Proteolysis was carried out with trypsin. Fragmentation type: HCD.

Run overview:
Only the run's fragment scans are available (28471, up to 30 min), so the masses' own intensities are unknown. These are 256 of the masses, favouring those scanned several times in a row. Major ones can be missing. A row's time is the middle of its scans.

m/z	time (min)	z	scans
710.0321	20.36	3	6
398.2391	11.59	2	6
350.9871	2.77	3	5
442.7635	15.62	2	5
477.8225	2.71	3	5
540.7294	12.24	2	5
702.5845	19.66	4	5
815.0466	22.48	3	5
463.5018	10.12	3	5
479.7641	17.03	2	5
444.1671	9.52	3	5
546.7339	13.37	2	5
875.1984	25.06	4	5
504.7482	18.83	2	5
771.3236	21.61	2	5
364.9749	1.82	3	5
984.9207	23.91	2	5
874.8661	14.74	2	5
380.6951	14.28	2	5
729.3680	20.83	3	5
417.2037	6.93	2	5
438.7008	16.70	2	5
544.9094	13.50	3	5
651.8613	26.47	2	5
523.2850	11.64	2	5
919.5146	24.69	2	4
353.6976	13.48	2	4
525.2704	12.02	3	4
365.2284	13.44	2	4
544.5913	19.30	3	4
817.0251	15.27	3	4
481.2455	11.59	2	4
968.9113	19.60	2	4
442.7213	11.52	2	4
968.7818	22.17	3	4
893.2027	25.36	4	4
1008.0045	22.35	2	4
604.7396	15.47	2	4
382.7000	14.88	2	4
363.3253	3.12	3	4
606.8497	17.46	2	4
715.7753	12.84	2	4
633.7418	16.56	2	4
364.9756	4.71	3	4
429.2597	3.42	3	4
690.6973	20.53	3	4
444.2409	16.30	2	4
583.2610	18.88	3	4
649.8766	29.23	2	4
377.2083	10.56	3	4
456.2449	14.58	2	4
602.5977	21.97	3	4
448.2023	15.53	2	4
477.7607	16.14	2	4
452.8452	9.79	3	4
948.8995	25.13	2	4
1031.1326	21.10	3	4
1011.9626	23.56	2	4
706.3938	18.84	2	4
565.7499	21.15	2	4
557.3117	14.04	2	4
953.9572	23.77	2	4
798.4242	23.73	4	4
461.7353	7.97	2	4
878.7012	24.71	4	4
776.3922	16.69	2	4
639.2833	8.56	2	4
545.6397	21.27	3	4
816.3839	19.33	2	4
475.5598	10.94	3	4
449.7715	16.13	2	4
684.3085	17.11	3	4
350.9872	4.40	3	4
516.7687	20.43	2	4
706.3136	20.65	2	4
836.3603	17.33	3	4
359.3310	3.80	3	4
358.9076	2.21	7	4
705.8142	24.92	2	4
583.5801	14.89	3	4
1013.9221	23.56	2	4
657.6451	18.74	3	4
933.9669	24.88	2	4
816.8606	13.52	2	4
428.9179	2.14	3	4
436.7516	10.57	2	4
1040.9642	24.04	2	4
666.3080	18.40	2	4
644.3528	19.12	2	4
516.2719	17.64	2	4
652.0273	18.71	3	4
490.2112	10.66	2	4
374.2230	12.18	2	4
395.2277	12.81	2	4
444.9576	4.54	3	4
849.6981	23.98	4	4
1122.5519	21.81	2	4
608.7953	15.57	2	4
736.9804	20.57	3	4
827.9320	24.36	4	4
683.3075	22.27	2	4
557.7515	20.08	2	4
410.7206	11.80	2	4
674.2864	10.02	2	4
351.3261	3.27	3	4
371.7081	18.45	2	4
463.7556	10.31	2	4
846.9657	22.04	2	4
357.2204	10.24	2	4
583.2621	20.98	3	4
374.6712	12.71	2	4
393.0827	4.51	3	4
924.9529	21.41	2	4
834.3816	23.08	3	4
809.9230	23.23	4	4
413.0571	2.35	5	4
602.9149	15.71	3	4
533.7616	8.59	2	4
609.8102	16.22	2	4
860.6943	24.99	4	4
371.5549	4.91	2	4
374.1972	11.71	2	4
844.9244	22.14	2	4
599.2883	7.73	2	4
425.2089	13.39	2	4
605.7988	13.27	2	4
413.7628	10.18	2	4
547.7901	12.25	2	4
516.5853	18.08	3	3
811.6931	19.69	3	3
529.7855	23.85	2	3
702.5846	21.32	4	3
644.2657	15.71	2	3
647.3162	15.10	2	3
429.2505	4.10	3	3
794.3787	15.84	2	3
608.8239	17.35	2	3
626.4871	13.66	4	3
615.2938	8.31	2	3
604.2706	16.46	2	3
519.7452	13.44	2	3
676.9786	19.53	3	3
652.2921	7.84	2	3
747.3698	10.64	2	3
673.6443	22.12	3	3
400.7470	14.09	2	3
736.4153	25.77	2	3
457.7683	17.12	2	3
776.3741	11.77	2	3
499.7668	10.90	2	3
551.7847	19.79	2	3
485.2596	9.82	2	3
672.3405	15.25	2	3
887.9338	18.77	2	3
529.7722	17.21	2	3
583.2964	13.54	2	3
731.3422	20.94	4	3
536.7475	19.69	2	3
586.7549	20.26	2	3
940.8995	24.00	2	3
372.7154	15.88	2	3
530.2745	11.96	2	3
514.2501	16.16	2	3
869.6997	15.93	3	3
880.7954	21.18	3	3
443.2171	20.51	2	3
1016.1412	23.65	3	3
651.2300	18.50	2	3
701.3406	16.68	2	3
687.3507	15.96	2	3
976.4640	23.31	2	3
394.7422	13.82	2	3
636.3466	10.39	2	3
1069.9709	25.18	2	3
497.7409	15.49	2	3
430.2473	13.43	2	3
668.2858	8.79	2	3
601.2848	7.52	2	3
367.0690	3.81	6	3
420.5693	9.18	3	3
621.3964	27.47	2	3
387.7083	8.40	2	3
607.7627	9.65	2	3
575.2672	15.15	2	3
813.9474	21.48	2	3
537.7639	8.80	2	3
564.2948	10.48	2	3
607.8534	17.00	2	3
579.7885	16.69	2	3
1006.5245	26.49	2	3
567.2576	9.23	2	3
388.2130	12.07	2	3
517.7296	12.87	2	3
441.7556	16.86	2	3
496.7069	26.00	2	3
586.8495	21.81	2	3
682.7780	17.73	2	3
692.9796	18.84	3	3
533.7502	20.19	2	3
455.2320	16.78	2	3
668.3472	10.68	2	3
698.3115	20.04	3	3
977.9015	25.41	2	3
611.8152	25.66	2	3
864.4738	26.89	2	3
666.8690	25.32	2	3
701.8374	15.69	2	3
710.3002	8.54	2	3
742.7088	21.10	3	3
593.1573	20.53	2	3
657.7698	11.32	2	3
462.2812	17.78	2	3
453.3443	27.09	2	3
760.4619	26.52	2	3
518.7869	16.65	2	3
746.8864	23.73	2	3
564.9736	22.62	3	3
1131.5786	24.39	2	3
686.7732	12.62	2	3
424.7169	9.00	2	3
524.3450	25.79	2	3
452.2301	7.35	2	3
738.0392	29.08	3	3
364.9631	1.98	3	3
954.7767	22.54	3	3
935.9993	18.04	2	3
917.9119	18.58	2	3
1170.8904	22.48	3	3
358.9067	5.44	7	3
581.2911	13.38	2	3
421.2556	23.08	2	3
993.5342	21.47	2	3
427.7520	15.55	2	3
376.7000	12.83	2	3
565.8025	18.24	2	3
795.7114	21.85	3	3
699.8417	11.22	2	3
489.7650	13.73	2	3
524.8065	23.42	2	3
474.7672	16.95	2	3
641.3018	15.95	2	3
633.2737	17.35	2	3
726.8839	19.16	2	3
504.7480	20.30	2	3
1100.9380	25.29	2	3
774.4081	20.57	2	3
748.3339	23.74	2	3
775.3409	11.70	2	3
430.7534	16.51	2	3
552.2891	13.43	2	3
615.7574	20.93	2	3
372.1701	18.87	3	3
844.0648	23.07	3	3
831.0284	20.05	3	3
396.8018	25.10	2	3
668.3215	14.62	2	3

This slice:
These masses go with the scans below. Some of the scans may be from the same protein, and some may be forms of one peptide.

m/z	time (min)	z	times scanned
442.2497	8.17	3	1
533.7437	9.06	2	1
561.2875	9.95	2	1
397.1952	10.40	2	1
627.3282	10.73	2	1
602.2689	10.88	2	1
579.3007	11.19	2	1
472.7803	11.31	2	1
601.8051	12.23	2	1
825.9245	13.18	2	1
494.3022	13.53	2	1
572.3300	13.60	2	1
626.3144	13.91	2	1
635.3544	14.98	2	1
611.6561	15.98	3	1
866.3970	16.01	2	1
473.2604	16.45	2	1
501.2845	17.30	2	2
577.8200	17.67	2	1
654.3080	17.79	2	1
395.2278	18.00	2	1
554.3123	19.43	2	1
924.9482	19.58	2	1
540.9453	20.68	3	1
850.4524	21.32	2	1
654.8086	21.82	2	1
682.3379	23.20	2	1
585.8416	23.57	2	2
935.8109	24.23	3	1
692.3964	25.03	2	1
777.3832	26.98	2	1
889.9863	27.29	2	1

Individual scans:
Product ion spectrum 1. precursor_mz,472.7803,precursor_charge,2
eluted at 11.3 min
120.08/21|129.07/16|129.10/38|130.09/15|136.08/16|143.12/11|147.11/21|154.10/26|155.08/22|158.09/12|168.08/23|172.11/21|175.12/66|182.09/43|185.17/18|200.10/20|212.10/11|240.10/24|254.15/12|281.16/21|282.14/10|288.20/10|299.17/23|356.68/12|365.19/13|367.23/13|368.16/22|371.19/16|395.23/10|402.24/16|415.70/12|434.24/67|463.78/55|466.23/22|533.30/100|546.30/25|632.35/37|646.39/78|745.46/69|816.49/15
Candidates, best first:
#1 QAVIVSTAR, 99%
Assigned peaks: y1-NH3+ at 158.09; a2+ at 172.11; y1+ at 175.12; b2-H2O+ at 182.09; b2+ at 200.10; b3-H2O+ at 281.16; b3-NH3+ at 282.14; b3+ at 299.17; b4-NH3+ at 395.23; y4+ at 434.24; precursor-H2O++ at 463.78; y5+ at 533.30; y6+ at 646.39; y7+ at 745.46; y8+ at 816.49

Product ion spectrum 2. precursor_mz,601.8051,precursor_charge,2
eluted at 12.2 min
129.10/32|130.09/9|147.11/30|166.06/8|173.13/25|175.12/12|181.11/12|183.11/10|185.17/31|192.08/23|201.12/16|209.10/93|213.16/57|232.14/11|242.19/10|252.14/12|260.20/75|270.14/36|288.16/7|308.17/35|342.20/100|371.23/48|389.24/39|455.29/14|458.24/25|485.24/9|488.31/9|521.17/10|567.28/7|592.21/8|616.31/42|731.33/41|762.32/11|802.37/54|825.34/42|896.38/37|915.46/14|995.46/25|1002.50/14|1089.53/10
Candidates, best first:
#1 LSSLADGTPEGR, 99%
Assigned peaks: a2+ at 173.13; y1+ at 175.12; b2-H2O+ at 183.11; b2+ at 201.12; y2+ at 232.14; b3-H2O+ at 270.14; b3+ at 288.16; y4+ at 458.24; y6+ at 616.31; y7+ at 731.33; y8+ at 802.37; y9+ at 915.46; y10+ at 1002.50; y11+ at 1089.53

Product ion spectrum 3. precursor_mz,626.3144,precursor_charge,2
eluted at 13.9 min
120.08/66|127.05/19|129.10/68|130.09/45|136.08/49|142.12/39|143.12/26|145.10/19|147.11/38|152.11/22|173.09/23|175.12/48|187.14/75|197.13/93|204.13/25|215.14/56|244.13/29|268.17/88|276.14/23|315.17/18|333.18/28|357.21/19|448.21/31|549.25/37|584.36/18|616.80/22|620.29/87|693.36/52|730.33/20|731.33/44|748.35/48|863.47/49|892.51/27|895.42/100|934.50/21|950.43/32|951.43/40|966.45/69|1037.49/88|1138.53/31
Candidates, best first:
#1 LTAAFQATDEGK, 99%
Assigned peaks: imm(F) at 120.08; y1-H2O+ at 129.10; y1-NH3+ at 130.09; internal TA-CO at 145.10; y1+ at 147.11; internal TA at 173.09; a2+ at 187.14; b2-H2O+ at 197.13; y2+ at 204.13; b2+ at 215.14; internal TAA at 244.13; b3-H2O+ at 268.17; internal FQ at 276.14; y3-H2O+ at 315.17; y3+ at 333.18; b4+ at 357.21; y4+ at 448.21; y5+ at 549.25; y6+ at 620.29; y7-H2O+ at 730.33; y7-NH3+ at 731.33; y7+ at 748.35; y8+ at 895.42; y9+ at 966.45; y10+ at 1037.49; y11+ at 1138.53

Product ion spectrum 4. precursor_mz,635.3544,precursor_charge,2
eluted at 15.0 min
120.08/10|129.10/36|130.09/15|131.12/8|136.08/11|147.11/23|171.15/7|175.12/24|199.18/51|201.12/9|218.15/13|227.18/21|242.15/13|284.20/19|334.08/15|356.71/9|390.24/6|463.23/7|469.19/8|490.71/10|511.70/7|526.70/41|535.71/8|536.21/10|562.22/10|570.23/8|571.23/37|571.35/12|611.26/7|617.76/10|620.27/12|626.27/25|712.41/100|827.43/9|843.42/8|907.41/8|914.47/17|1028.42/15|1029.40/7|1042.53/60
Candidates, best first:
#1 ILGASDPALQQR via the M+1 peak, 99%
Assigned peaks: y1+ at 175.12; a2+ at 199.18; b2+ at 227.18; internal LQ at 242.15; b3+ at 284.20; y6++ at 356.71; y6+ at 712.41; y7+ at 827.43; y8+ at 914.47; y10+ at 1042.53

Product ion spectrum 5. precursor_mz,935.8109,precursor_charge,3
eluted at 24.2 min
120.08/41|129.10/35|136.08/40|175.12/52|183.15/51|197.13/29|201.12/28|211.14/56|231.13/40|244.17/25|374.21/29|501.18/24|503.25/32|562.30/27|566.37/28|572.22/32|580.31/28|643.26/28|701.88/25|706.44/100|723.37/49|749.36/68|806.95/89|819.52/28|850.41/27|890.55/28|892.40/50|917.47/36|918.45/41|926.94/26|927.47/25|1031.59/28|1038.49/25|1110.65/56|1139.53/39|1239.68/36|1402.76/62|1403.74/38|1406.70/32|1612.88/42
Candidates, best first:
#1 GGLTTAEALQAIGQSPVATSTTPFNTDR via the M+1 peak, 60%
Assigned peaks: imm(F) at 120.08; y1+ at 175.12; y6+ at 749.36; y7+ at 850.41; y9+ at 1038.49; y10+ at 1139.53; y13+ at 1406.70

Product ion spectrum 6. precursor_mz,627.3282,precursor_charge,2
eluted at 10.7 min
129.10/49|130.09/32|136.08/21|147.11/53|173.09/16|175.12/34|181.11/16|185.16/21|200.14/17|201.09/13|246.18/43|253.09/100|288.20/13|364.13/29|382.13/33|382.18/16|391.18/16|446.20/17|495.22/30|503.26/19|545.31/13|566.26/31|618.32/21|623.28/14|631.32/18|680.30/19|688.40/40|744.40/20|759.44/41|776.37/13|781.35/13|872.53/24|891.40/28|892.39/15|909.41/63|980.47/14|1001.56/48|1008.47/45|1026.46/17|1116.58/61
Candidates, best first:
#1 HDELAGGTQVVK, 99%
Assigned peaks: y1-H2O+ at 129.10; y1-NH3+ at 130.09; y1+ at 147.11; y2+ at 246.18; b2+ at 253.09; b3-H2O+ at 364.13; b8-H2O++ at 382.18; b8++ at 391.18; b9-H2O++ at 446.20; b4+ at 495.22; b5+ at 566.26; precursor-H2O++ at 618.32; b6+ at 623.28; b7+ at 680.30; y7+ at 688.40; y8+ at 759.44; b8+ at 781.35; y9+ at 872.53; b9-H2O+ at 891.40; b9+ at 909.41; y10+ at 1001.56; b10+ at 1008.47; y11+ at 1116.58

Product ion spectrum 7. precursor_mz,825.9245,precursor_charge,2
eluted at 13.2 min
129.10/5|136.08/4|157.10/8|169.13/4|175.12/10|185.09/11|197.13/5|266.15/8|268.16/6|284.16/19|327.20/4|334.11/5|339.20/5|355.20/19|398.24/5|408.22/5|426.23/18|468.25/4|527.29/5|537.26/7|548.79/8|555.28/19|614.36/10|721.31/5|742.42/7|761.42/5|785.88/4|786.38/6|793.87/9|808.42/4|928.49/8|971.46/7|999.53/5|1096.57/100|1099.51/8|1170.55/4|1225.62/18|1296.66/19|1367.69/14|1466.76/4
Candidates, best first:
#1 SPVAAEPAGEQPISAAR, 99%
Assigned peaks: a2+ at 157.10; internal PV-CO at 169.13; y1+ at 175.12; b2+ at 185.09; internal PV at 197.13; b3-H2O+ at 266.15; internal PVA at 268.16; b3+ at 284.16; a4+ at 327.20; internal QPI at 339.20; b4+ at 355.20; a5+ at 398.24; b5-H2O+ at 408.22; b5+ at 426.23; a6+ at 527.29; b6-H2O+ at 537.26; y11++ at 548.79; b6+ at 555.28; y6+ at 614.36; y7+ at 742.42; y9+ at 928.49; y10+ at 999.53; y11+ at 1096.57; y12+ at 1225.62; y13+ at 1296.66; y14+ at 1367.69; y15+ at 1466.76

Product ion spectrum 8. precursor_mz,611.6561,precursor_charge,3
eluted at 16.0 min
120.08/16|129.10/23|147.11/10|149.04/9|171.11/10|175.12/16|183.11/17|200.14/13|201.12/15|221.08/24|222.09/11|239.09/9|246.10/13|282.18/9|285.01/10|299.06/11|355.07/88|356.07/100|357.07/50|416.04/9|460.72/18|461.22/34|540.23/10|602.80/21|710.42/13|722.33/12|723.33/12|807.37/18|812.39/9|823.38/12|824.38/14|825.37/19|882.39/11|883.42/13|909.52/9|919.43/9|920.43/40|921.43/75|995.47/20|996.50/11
Candidates, best first:
#1 LAHDTDATVAQAIELHK, 90%
Assigned peaks: y1-H2O+ at 129.10; y1+ at 147.11; y6+ at 710.42; b8-H2O+ at 807.37; b8+ at 825.37; y8+ at 909.52; b10+ at 995.47

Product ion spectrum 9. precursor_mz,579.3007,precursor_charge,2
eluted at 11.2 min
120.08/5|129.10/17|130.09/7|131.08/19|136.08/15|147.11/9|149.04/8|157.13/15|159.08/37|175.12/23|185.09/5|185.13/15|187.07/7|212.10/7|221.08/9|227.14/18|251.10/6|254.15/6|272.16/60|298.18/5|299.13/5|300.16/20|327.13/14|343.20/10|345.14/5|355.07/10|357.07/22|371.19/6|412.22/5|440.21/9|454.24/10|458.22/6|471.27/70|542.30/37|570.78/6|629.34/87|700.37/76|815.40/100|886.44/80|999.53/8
Candidates, best first:
#1 SALADASAPAAGR, 99%
Assigned peaks: a2+ at 131.08; internal AL-CO at 157.13; b2+ at 159.08; y1+ at 175.12; internal AL at 185.13; internal AD at 187.07; b3-H2O+ at 254.15; b3+ at 272.16; internal LAD at 300.16; b4+ at 343.20; internal ADAS at 345.14; internal ALAD at 371.19; b5-H2O+ at 440.21; y5-NH3+ at 454.24; b5+ at 458.22; y5+ at 471.27; y6+ at 542.30; y7+ at 629.34; y8+ at 700.37; y9+ at 815.40; y10+ at 886.44; y11+ at 999.53

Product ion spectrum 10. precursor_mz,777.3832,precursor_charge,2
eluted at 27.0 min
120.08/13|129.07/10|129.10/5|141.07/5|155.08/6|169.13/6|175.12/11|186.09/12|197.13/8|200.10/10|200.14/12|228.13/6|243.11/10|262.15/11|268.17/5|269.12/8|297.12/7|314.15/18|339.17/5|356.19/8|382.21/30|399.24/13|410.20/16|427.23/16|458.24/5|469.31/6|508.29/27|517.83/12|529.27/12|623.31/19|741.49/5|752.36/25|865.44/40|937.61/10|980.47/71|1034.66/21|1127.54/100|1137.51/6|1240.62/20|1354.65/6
Candidates, best first:
#1 AGANLFDLEDFVSR, 99%
Assigned peaks: imm(F) at 120.08; b2+ at 129.07; y1+ at 175.12; internal AN at 186.09; b3+ at 200.10; internal NL-CO at 200.14; internal NL at 228.13; internal GAN at 243.11; y2+ at 262.15; b4-NH3+ at 297.12; b4+ at 314.15; internal GANL at 356.19; a5+ at 399.24; b5-NH3+ at 410.20; b5+ at 427.23; y4+ at 508.29; y5+ at 623.31; y6+ at 752.36; y7+ at 865.44; y8+ at 980.47; y9+ at 1127.54; y10+ at 1240.62; y11+ at 1354.65

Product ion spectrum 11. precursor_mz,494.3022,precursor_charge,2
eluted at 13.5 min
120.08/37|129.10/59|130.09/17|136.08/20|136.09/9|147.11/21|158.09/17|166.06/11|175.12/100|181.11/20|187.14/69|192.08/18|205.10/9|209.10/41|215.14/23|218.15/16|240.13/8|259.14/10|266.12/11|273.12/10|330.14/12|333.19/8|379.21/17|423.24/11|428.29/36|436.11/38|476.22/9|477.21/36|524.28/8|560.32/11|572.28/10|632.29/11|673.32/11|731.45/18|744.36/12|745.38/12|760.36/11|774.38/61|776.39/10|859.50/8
Candidates, best first:
#1 KQFGVPLAK, 99%
Assigned peaks: imm(F) at 120.08; y1-H2O+ at 129.10; y1-NH3+ at 130.09; y1+ at 147.11; y2+ at 218.15; b2-NH3+ at 240.13; y4+ at 428.29; b5+ at 560.32; y7+ at 731.45; y8+ at 859.50

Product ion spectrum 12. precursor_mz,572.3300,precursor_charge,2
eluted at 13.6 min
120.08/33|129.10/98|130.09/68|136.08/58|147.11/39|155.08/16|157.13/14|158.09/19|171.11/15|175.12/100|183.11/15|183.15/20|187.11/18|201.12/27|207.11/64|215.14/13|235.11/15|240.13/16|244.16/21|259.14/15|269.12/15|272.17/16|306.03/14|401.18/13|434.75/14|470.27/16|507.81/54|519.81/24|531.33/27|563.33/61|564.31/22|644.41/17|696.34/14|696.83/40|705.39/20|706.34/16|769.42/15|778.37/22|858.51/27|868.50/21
Candidates, best first:
#1 ERDVIGVVTR, 99%
Assigned peaks: y1-NH3+ at 158.09; y1+ at 175.12; y2-NH3+ at 259.14; b2-NH3+ at 269.12; b3+ at 401.18; b8++ at 434.75; y9++ at 507.81; y5+ at 531.33; precursor-H2O++ at 563.33; y6+ at 644.41; b7+ at 769.42; y8+ at 858.51; b8+ at 868.50

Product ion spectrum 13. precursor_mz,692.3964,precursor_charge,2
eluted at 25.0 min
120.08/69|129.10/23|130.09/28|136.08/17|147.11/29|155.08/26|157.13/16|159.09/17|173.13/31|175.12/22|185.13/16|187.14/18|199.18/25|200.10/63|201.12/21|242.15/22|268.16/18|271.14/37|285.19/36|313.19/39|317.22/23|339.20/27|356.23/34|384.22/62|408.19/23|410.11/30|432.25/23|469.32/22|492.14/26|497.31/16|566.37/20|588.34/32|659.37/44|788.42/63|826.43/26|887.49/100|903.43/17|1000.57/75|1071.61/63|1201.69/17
Candidates, best first:
#1 AGALALVEAGVDAVK, 99%
Assigned peaks: y1-H2O+ at 129.10; y1-NH3+ at 130.09; y1+ at 147.11; internal AL-CO at 157.13; internal AL at 185.13; b3+ at 200.10; internal GAL at 242.15; a4+ at 285.19; b4+ at 313.19; y3+ at 317.22; a5+ at 356.23; b5+ at 384.22; y4+ at 432.25; a6+ at 469.32; b6+ at 497.31; y6+ at 588.34; y7+ at 659.37; y8+ at 788.42; y9+ at 887.49; y10+ at 1000.57; y11+ at 1071.61

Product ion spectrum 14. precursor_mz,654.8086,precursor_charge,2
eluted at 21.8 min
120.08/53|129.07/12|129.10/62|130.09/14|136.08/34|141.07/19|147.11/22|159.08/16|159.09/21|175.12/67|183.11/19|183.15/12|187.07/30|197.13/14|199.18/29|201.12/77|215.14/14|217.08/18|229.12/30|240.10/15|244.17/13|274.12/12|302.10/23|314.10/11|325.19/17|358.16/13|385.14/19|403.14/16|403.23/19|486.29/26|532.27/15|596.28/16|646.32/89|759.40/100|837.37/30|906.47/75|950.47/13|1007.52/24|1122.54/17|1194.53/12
Candidates, best first:
#1 ADDTFLNELDR, 99%
Assigned peaks: imm(F) at 120.08; a2+ at 159.08; y1+ at 175.12; b2+ at 187.07; internal LD-CO at 201.12; internal DT at 217.08; internal LD at 229.12; b3+ at 302.10; internal ELD at 358.16; b4-H2O+ at 385.14; b4+ at 403.14; y3+ at 403.23; y4+ at 532.27; y5+ at 646.32; y6+ at 759.40; y7+ at 906.47; y8+ at 1007.52; y9+ at 1122.54

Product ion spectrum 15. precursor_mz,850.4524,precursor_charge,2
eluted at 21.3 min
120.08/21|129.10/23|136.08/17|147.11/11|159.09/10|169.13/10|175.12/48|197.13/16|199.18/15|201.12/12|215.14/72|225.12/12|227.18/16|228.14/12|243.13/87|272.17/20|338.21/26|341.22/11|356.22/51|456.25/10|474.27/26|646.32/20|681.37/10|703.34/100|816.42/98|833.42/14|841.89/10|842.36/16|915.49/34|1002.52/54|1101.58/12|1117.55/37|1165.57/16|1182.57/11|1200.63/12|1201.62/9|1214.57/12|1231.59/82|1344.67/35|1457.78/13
Candidates, best first:
#1 EILLNDSVIGGDEAVR, 90%
Assigned peaks: y1+ at 175.12; internal IL-CO at 199.18; a2+ at 215.14; b2-H2O+ at 225.12; internal IL at 227.18; internal LN at 228.14; b2+ at 243.13; b3-H2O+ at 338.21; internal LLN at 341.22; b3+ at 356.22; y4+ at 474.27; y6+ at 646.32; y7+ at 703.34; y8+ at 816.42; y9+ at 915.49; y10+ at 1002.52; y11+ at 1117.55; y12-NH3+ at 1214.57; y12+ at 1231.59; y13+ at 1344.67

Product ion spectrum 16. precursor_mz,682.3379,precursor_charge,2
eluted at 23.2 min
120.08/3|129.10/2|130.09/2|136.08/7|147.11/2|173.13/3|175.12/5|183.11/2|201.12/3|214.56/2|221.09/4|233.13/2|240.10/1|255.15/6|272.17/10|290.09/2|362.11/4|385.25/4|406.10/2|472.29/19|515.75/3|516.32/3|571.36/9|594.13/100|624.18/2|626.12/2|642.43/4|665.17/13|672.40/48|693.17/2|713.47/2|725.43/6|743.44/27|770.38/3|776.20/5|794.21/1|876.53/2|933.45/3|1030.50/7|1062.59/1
Candidates, best first:
#1 YGLPYNTGGFFK, 90%
Assigned peaks: imm(F) at 120.08; y1-H2O+ at 129.10; y1-NH3+ at 130.09; imm(Y) at 136.08; y1+ at 147.11; b2+ at 221.09; y9++ at 515.75; y7+ at 770.38; y8+ at 933.45; y9+ at 1030.50

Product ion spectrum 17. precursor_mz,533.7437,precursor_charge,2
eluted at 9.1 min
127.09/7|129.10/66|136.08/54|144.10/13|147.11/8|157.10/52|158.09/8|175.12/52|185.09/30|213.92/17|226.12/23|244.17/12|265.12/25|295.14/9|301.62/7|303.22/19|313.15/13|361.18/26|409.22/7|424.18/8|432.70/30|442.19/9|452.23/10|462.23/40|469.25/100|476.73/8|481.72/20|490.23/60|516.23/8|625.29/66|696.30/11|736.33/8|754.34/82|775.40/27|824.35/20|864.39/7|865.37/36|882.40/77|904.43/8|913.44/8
Candidates, best first:
#1 SPQEYTGER, 99%
Assigned peaks: imm(Y) at 136.08; a2+ at 157.10; y1-NH3+ at 158.09; y1+ at 175.12; b2+ at 185.09; internal PQ at 226.12; internal YT at 265.12; b3-H2O+ at 295.14; b3+ at 313.15; y3+ at 361.18; b4-H2O+ at 424.18; y7-H2O++ at 432.70; b4+ at 442.19; y4+ at 462.23; y8-NH3++ at 481.72; y8++ at 490.23; y5+ at 625.29; y6-H2O+ at 736.33; y6+ at 754.34; y7-H2O+ at 864.39; y7-NH3+ at 865.37; y7+ at 882.40

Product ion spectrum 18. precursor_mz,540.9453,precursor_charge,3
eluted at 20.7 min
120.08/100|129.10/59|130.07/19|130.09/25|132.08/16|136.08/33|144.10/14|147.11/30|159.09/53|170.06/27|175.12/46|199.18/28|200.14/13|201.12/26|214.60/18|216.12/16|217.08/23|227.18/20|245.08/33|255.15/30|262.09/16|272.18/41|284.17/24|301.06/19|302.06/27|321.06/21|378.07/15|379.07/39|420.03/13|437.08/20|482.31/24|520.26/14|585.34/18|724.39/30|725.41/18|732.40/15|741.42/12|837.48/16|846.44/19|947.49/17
Candidates, best first:
#1 WLGGM(ox)LTNFTTVHK, 90%
Assigned peaks: imm(F) at 120.08; y1-H2O+ at 129.10; y1-NH3+ at 130.09; y1+ at 147.11; imm(W) at 159.09; internal GGM(ox) at 262.09; a2+ at 272.18; y2+ at 284.17; y5+ at 585.34; y6+ at 732.40; y7+ at 846.44; y8+ at 947.49

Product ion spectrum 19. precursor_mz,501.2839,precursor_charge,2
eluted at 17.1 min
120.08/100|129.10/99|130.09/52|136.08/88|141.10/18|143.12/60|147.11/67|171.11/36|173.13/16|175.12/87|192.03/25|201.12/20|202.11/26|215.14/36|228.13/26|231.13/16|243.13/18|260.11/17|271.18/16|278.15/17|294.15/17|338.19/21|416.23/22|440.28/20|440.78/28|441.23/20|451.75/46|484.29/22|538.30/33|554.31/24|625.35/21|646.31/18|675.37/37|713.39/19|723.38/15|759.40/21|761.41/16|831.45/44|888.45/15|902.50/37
Candidates, best first:
#1 VAGVHFLMK, 99%
Assigned peaks: imm(F) at 120.08; y1-H2O+ at 129.10; y1-NH3+ at 130.09; a2+ at 143.12; y1+ at 147.11; b2+ at 171.11; b3+ at 228.13; y2+ at 278.15; internal GVH at 294.15; y5++ at 338.19; y7++ at 416.23; internal GVHF at 441.23; y8++ at 451.75; y4+ at 538.30; y5+ at 675.37; y7+ at 831.45; y8+ at 902.50

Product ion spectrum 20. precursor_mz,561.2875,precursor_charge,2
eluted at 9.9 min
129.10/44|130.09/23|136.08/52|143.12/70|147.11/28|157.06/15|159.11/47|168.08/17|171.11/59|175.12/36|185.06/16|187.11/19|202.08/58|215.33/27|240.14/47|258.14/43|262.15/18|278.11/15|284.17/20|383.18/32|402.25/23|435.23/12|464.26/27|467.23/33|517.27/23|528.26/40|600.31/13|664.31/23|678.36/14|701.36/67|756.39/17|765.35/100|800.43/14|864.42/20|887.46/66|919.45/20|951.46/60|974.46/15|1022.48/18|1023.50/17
Candidates, best first:
#1 VASVTM(ox)DQVR, 99%
Assigned peaks: a2+ at 143.12; internal SV-CO at 159.11; b2+ at 171.11; y1+ at 175.12; internal SV at 187.11; b3-H2O+ at 240.14; b3+ at 258.14; y6++ at 383.18; y3+ at 402.25; y8-H2O++ at 467.23; y4+ at 517.27; y5-CH4SO+ at 600.31; y5+ at 664.31; y6-CH4SO+ at 701.36; y6+ at 765.35; y7+ at 864.42; y8-CH4SO+ at 887.46; y8+ at 951.46

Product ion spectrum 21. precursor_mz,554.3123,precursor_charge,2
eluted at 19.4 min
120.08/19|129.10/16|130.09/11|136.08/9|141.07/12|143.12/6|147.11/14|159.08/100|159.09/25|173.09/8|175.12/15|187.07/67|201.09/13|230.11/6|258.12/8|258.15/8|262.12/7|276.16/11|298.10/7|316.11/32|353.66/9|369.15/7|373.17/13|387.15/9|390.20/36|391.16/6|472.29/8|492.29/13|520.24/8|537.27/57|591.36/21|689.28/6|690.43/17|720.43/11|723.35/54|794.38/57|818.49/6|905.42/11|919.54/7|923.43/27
Candidates, best first:
#1 TSTQVVGFLR, 90%
Assigned peaks: imm(F) at 120.08; y1+ at 175.12; y4+ at 492.29; y5+ at 591.36; y6+ at 690.43; y7+ at 818.49; y8+ at 919.54

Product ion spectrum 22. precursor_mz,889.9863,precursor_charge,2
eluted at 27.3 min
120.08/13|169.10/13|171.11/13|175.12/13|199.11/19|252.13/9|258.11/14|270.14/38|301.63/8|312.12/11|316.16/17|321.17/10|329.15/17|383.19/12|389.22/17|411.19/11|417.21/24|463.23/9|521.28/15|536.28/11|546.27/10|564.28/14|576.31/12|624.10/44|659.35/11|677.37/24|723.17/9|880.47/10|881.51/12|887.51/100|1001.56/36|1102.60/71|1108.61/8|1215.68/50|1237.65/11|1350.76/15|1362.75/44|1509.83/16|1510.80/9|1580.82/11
Candidates, best first:
#1 QEAVLEDAYILLVSSK via the M+1 peak, 75%
Assigned peaks: b2+ at 258.11; b3-NH3+ at 312.12; y3+ at 321.17; b3+ at 329.15; b4-NH3+ at 411.19; precursor-H2O++ at 880.47; y10+ at 1108.61; y11+ at 1237.65; y12+ at 1350.76

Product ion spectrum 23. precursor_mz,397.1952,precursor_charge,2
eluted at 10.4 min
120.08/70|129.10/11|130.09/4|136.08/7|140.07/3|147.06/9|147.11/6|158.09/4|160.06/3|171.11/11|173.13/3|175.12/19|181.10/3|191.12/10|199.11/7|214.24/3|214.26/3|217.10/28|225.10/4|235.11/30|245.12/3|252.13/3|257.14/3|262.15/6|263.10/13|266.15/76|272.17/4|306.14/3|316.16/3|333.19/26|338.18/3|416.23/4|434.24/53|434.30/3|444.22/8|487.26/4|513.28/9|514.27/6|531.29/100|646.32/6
Candidates, best first:
#1 FDPTASR, 99%
Assigned peaks: imm(F) at 120.08; y1-NH3+ at 158.09; internal PT-CO at 171.11; y1+ at 175.12; internal PT-H2O at 181.10; internal PT at 199.11; a2+ at 235.11; y2-NH3+ at 245.12; y5-H2O++ at 257.14; y2+ at 262.15; b2+ at 263.10; y5++ at 266.15; y3-NH3+ at 316.16; y3+ at 333.19; y4-H2O+ at 416.23; y4+ at 434.24; y5-H2O+ at 513.28; y5-NH3+ at 514.27; y5+ at 531.29; y6+ at 646.32

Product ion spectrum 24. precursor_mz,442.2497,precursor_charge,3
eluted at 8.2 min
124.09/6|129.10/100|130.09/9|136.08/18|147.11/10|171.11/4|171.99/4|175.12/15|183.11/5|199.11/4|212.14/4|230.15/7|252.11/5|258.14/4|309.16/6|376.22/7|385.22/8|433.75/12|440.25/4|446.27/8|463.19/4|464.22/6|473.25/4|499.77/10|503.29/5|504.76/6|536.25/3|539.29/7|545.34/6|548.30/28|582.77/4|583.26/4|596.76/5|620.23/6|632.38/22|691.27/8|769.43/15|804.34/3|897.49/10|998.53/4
Candidates, best first:
#1 TKPTQHSVASLR, 99%
Assigned peaks: y1+ at 175.12; b2-H2O+ at 212.14; b2+ at 230.15; internal SVA at 258.14; y7-H2O++ at 376.22; y7++ at 385.22; y8-H2O++ at 440.25; y4+ at 446.27; internal PTQH at 464.22; y9++ at 499.77; y10-H2O++ at 539.29; y5+ at 545.34; y10++ at 548.30; y6+ at 632.38; y7+ at 769.43; y8+ at 897.49; y9+ at 998.53

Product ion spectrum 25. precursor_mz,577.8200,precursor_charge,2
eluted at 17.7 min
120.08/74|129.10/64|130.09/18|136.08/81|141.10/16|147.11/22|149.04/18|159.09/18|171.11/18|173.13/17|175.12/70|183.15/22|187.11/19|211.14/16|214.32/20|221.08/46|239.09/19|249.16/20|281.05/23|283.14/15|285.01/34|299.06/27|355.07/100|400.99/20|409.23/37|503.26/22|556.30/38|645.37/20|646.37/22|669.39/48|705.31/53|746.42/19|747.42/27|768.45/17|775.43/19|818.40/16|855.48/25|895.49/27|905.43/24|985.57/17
Candidates, best first:
#1 LGESVLFPHR, 99%
Assigned peaks: imm(F) at 120.08; b2+ at 171.11; y1+ at 175.12; y3+ at 409.23; y4+ at 556.30; y5+ at 669.39; y6+ at 768.45; y7+ at 855.48

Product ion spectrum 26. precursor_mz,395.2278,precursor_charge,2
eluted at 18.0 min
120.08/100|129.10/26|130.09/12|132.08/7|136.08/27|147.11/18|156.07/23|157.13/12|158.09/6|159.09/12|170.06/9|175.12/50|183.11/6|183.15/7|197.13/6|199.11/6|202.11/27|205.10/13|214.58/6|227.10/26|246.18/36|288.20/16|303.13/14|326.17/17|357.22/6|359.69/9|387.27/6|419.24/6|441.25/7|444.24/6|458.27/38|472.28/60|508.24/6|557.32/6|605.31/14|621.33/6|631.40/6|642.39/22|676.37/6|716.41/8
Candidates, best first:
#1 FGIPEVK, 95%
Assigned peaks: imm(F) at 120.08; y1-H2O+ at 129.10; y1-NH3+ at 130.09; y1+ at 147.11; b2+ at 205.10; y2+ at 246.18; internal PEV at 326.17; y3-H2O+ at 357.22; y4+ at 472.28; y6+ at 642.39

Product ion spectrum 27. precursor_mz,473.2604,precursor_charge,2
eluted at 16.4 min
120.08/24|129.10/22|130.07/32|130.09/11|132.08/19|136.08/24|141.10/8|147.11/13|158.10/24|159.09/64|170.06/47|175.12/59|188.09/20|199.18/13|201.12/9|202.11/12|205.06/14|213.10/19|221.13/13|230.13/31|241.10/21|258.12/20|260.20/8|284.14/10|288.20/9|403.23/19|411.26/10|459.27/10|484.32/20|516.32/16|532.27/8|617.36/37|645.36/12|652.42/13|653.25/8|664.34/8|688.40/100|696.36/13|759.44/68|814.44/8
Candidates, best first:
#1 WAATIVER, 99%
Assigned peaks: imm(W) at 159.09; y1+ at 175.12; a2+ at 230.13; b2+ at 258.12; y3+ at 403.23; y4+ at 516.32; y5+ at 617.36; y6+ at 688.40; y7+ at 759.44

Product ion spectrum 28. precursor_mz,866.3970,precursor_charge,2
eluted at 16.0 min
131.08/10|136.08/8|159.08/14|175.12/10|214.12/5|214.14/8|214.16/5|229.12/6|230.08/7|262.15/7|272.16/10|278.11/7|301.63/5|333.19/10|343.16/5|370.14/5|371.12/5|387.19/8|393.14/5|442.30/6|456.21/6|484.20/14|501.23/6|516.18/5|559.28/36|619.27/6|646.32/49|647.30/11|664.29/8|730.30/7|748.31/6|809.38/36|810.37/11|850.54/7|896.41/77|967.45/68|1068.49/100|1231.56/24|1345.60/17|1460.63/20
Candidates, best first:
#1 SAIDNYTASYSPEASR, 99%
Assigned peaks: a2+ at 131.08; imm(Y) at 136.08; b2+ at 159.08; y1+ at 175.12; internal ID at 229.12; internal DN at 230.08; y2+ at 262.15; b3+ at 272.16; internal NY at 278.11; y3+ at 333.19; internal IDN at 343.16; b4+ at 387.19; internal DNY at 393.14; b5-NH3+ at 484.20; b5+ at 501.23; y5+ at 559.28; y6+ at 646.32; b6+ at 664.29; b7-NH3+ at 748.31; y7+ at 809.38; y8+ at 896.41; y9+ at 967.45; y10+ at 1068.49; y11+ at 1231.56; y12+ at 1345.60; y13+ at 1460.63

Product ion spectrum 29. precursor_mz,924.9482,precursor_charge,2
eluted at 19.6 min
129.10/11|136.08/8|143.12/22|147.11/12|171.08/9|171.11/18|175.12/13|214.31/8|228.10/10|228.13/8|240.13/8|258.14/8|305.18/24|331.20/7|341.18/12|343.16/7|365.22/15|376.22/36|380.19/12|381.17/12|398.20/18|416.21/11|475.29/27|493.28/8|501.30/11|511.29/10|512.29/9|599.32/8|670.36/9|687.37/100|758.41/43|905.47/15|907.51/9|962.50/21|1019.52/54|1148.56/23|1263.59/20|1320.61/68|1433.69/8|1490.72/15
Candidates, best first:
#1 GLSTGLGDEGGFAPDVAGTK, 99%
Assigned peaks: y1-H2O+ at 129.10; a2+ at 143.12; y1+ at 147.11; b2+ at 171.11; internal GLG at 228.13; b3-H2O+ at 240.13; b3+ at 258.14; y3+ at 305.18; b4-H2O+ at 341.18; internal GLGD at 343.16; y4+ at 376.22; b5-H2O+ at 398.20; b5+ at 416.21; y5+ at 475.29; b6-H2O+ at 511.29; y7+ at 687.37; y8+ at 758.41; y9+ at 905.47; y10+ at 962.50; y11+ at 1019.52; y12+ at 1148.56; y13+ at 1263.59; y14+ at 1320.61; y15+ at 1433.69; y16+ at 1490.72

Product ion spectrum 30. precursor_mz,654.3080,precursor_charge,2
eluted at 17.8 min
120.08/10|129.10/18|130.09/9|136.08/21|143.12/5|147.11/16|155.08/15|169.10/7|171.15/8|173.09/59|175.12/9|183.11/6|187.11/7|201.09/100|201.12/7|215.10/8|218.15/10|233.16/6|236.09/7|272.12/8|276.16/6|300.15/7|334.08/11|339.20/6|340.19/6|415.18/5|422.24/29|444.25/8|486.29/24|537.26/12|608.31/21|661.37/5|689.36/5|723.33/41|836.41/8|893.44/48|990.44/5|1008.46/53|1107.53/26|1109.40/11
Candidates, best first:
#1 AEVDGLDADGFAK, 99%
Assigned peaks: imm(F) at 120.08; y1-H2O+ at 129.10; y1-NH3+ at 130.09; y1+ at 147.11; a2+ at 173.09; internal VD-CO at 187.11; b2+ at 201.09; y2-NH3+ at 201.12; internal VD at 215.10; y2+ at 218.15; internal VDG at 272.12; b3+ at 300.15; b4+ at 415.18; y4+ at 422.24; y5+ at 537.26; y6+ at 608.31; y7+ at 723.33; y8+ at 836.41; y9+ at 893.44; y10-H2O+ at 990.44; y10+ at 1008.46; y11+ at 1107.53

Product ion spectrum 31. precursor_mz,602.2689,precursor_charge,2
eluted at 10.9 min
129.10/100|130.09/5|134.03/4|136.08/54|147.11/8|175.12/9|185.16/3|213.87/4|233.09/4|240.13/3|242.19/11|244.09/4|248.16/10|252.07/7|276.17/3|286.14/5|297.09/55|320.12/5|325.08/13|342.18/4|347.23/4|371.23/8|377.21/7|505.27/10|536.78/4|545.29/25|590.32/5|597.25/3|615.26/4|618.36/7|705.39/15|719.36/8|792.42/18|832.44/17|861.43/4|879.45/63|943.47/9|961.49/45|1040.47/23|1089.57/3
Candidates, best first:
#1 YC[+58.0055]SSSLQTTR, 90%
Assigned peaks: imm(Y) at 136.08; y1+ at 175.12; y2+ at 276.17; a2+ at 297.09; b2+ at 325.08; y3+ at 377.21; y4+ at 505.27; y5+ at 618.36; y6+ at 705.39; y7+ at 792.42; y8-H2O+ at 861.43; y8+ at 879.45; y9+ at 1040.47

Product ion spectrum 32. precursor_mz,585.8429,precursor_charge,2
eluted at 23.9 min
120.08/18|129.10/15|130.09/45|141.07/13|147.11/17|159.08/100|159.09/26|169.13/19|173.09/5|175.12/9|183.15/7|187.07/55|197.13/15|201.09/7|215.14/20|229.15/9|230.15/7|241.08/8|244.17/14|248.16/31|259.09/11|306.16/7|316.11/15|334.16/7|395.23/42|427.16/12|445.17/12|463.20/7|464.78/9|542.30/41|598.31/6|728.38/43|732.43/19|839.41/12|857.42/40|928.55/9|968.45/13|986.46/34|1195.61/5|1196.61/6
Candidates, best first:
#1 EIPVFVLEPK, 90%
Assigned peaks: imm(F) at 120.08; y1-H2O+ at 129.10; y1-NH3+ at 130.09; y1+ at 147.11; a2+ at 215.14; y2+ at 244.17; y8++ at 464.78; y6+ at 732.43; y8+ at 928.55
Probably co-isolated: DAEEWFFTK (2+), giving b2+ at 187.07; y2+ at 248.16; b3+ at 316.11; y3+ at 395.23; y4+ at 542.30; y5+ at 728.38; y6+ at 857.42; y7+ at 986.46

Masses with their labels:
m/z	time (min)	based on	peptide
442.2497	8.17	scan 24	TKPTQHSVASLR
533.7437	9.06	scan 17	SPQEYTGER
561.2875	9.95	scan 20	VASVTM(ox)DQVR
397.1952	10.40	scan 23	FDPTASR
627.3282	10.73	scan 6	HDELAGGTQVVK
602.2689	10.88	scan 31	YC[+58.0055]SSSLQTTR
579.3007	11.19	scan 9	SALADASAPAAGR
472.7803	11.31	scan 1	QAVIVSTAR
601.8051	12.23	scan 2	LSSLADGTPEGR
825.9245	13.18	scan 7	SPVAAEPAGEQPISAAR
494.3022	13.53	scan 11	KQFGVPLAK
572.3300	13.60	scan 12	ERDVIGVVTR
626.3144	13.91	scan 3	LTAAFQATDEGK
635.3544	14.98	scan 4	ILGASDPALQQR via the M+1 peak
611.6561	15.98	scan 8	LAHDTDATVAQAIELHK
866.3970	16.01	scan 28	SAIDNYTASYSPEASR
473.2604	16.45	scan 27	WAATIVER
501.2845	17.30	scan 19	VAGVHFLMK
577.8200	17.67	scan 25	LGESVLFPHR
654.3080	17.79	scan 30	AEVDGLDADGFAK
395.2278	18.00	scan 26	FGIPEVK
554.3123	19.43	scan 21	TSTQVVGFLR
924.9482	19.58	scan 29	GLSTGLGDEGGFAPDVAGTK
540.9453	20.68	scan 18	WLGGM(ox)LTNFTTVHK
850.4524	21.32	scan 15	EILLNDSVIGGDEAVR
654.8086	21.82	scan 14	ADDTFLNELDR
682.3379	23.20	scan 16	YGLPYNTGGFFK
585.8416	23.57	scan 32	EIPVFVLEPK
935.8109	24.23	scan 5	GGLTTAEALQAIGQSPVATSTTPFNTDR via the M+1 peak (uncertain)
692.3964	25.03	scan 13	AGALALVEAGVDAVK
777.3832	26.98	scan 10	AGANLFDLEDFVSR
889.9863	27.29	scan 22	QEAVLEDAYILLVSSK via the M+1 peak (uncertain)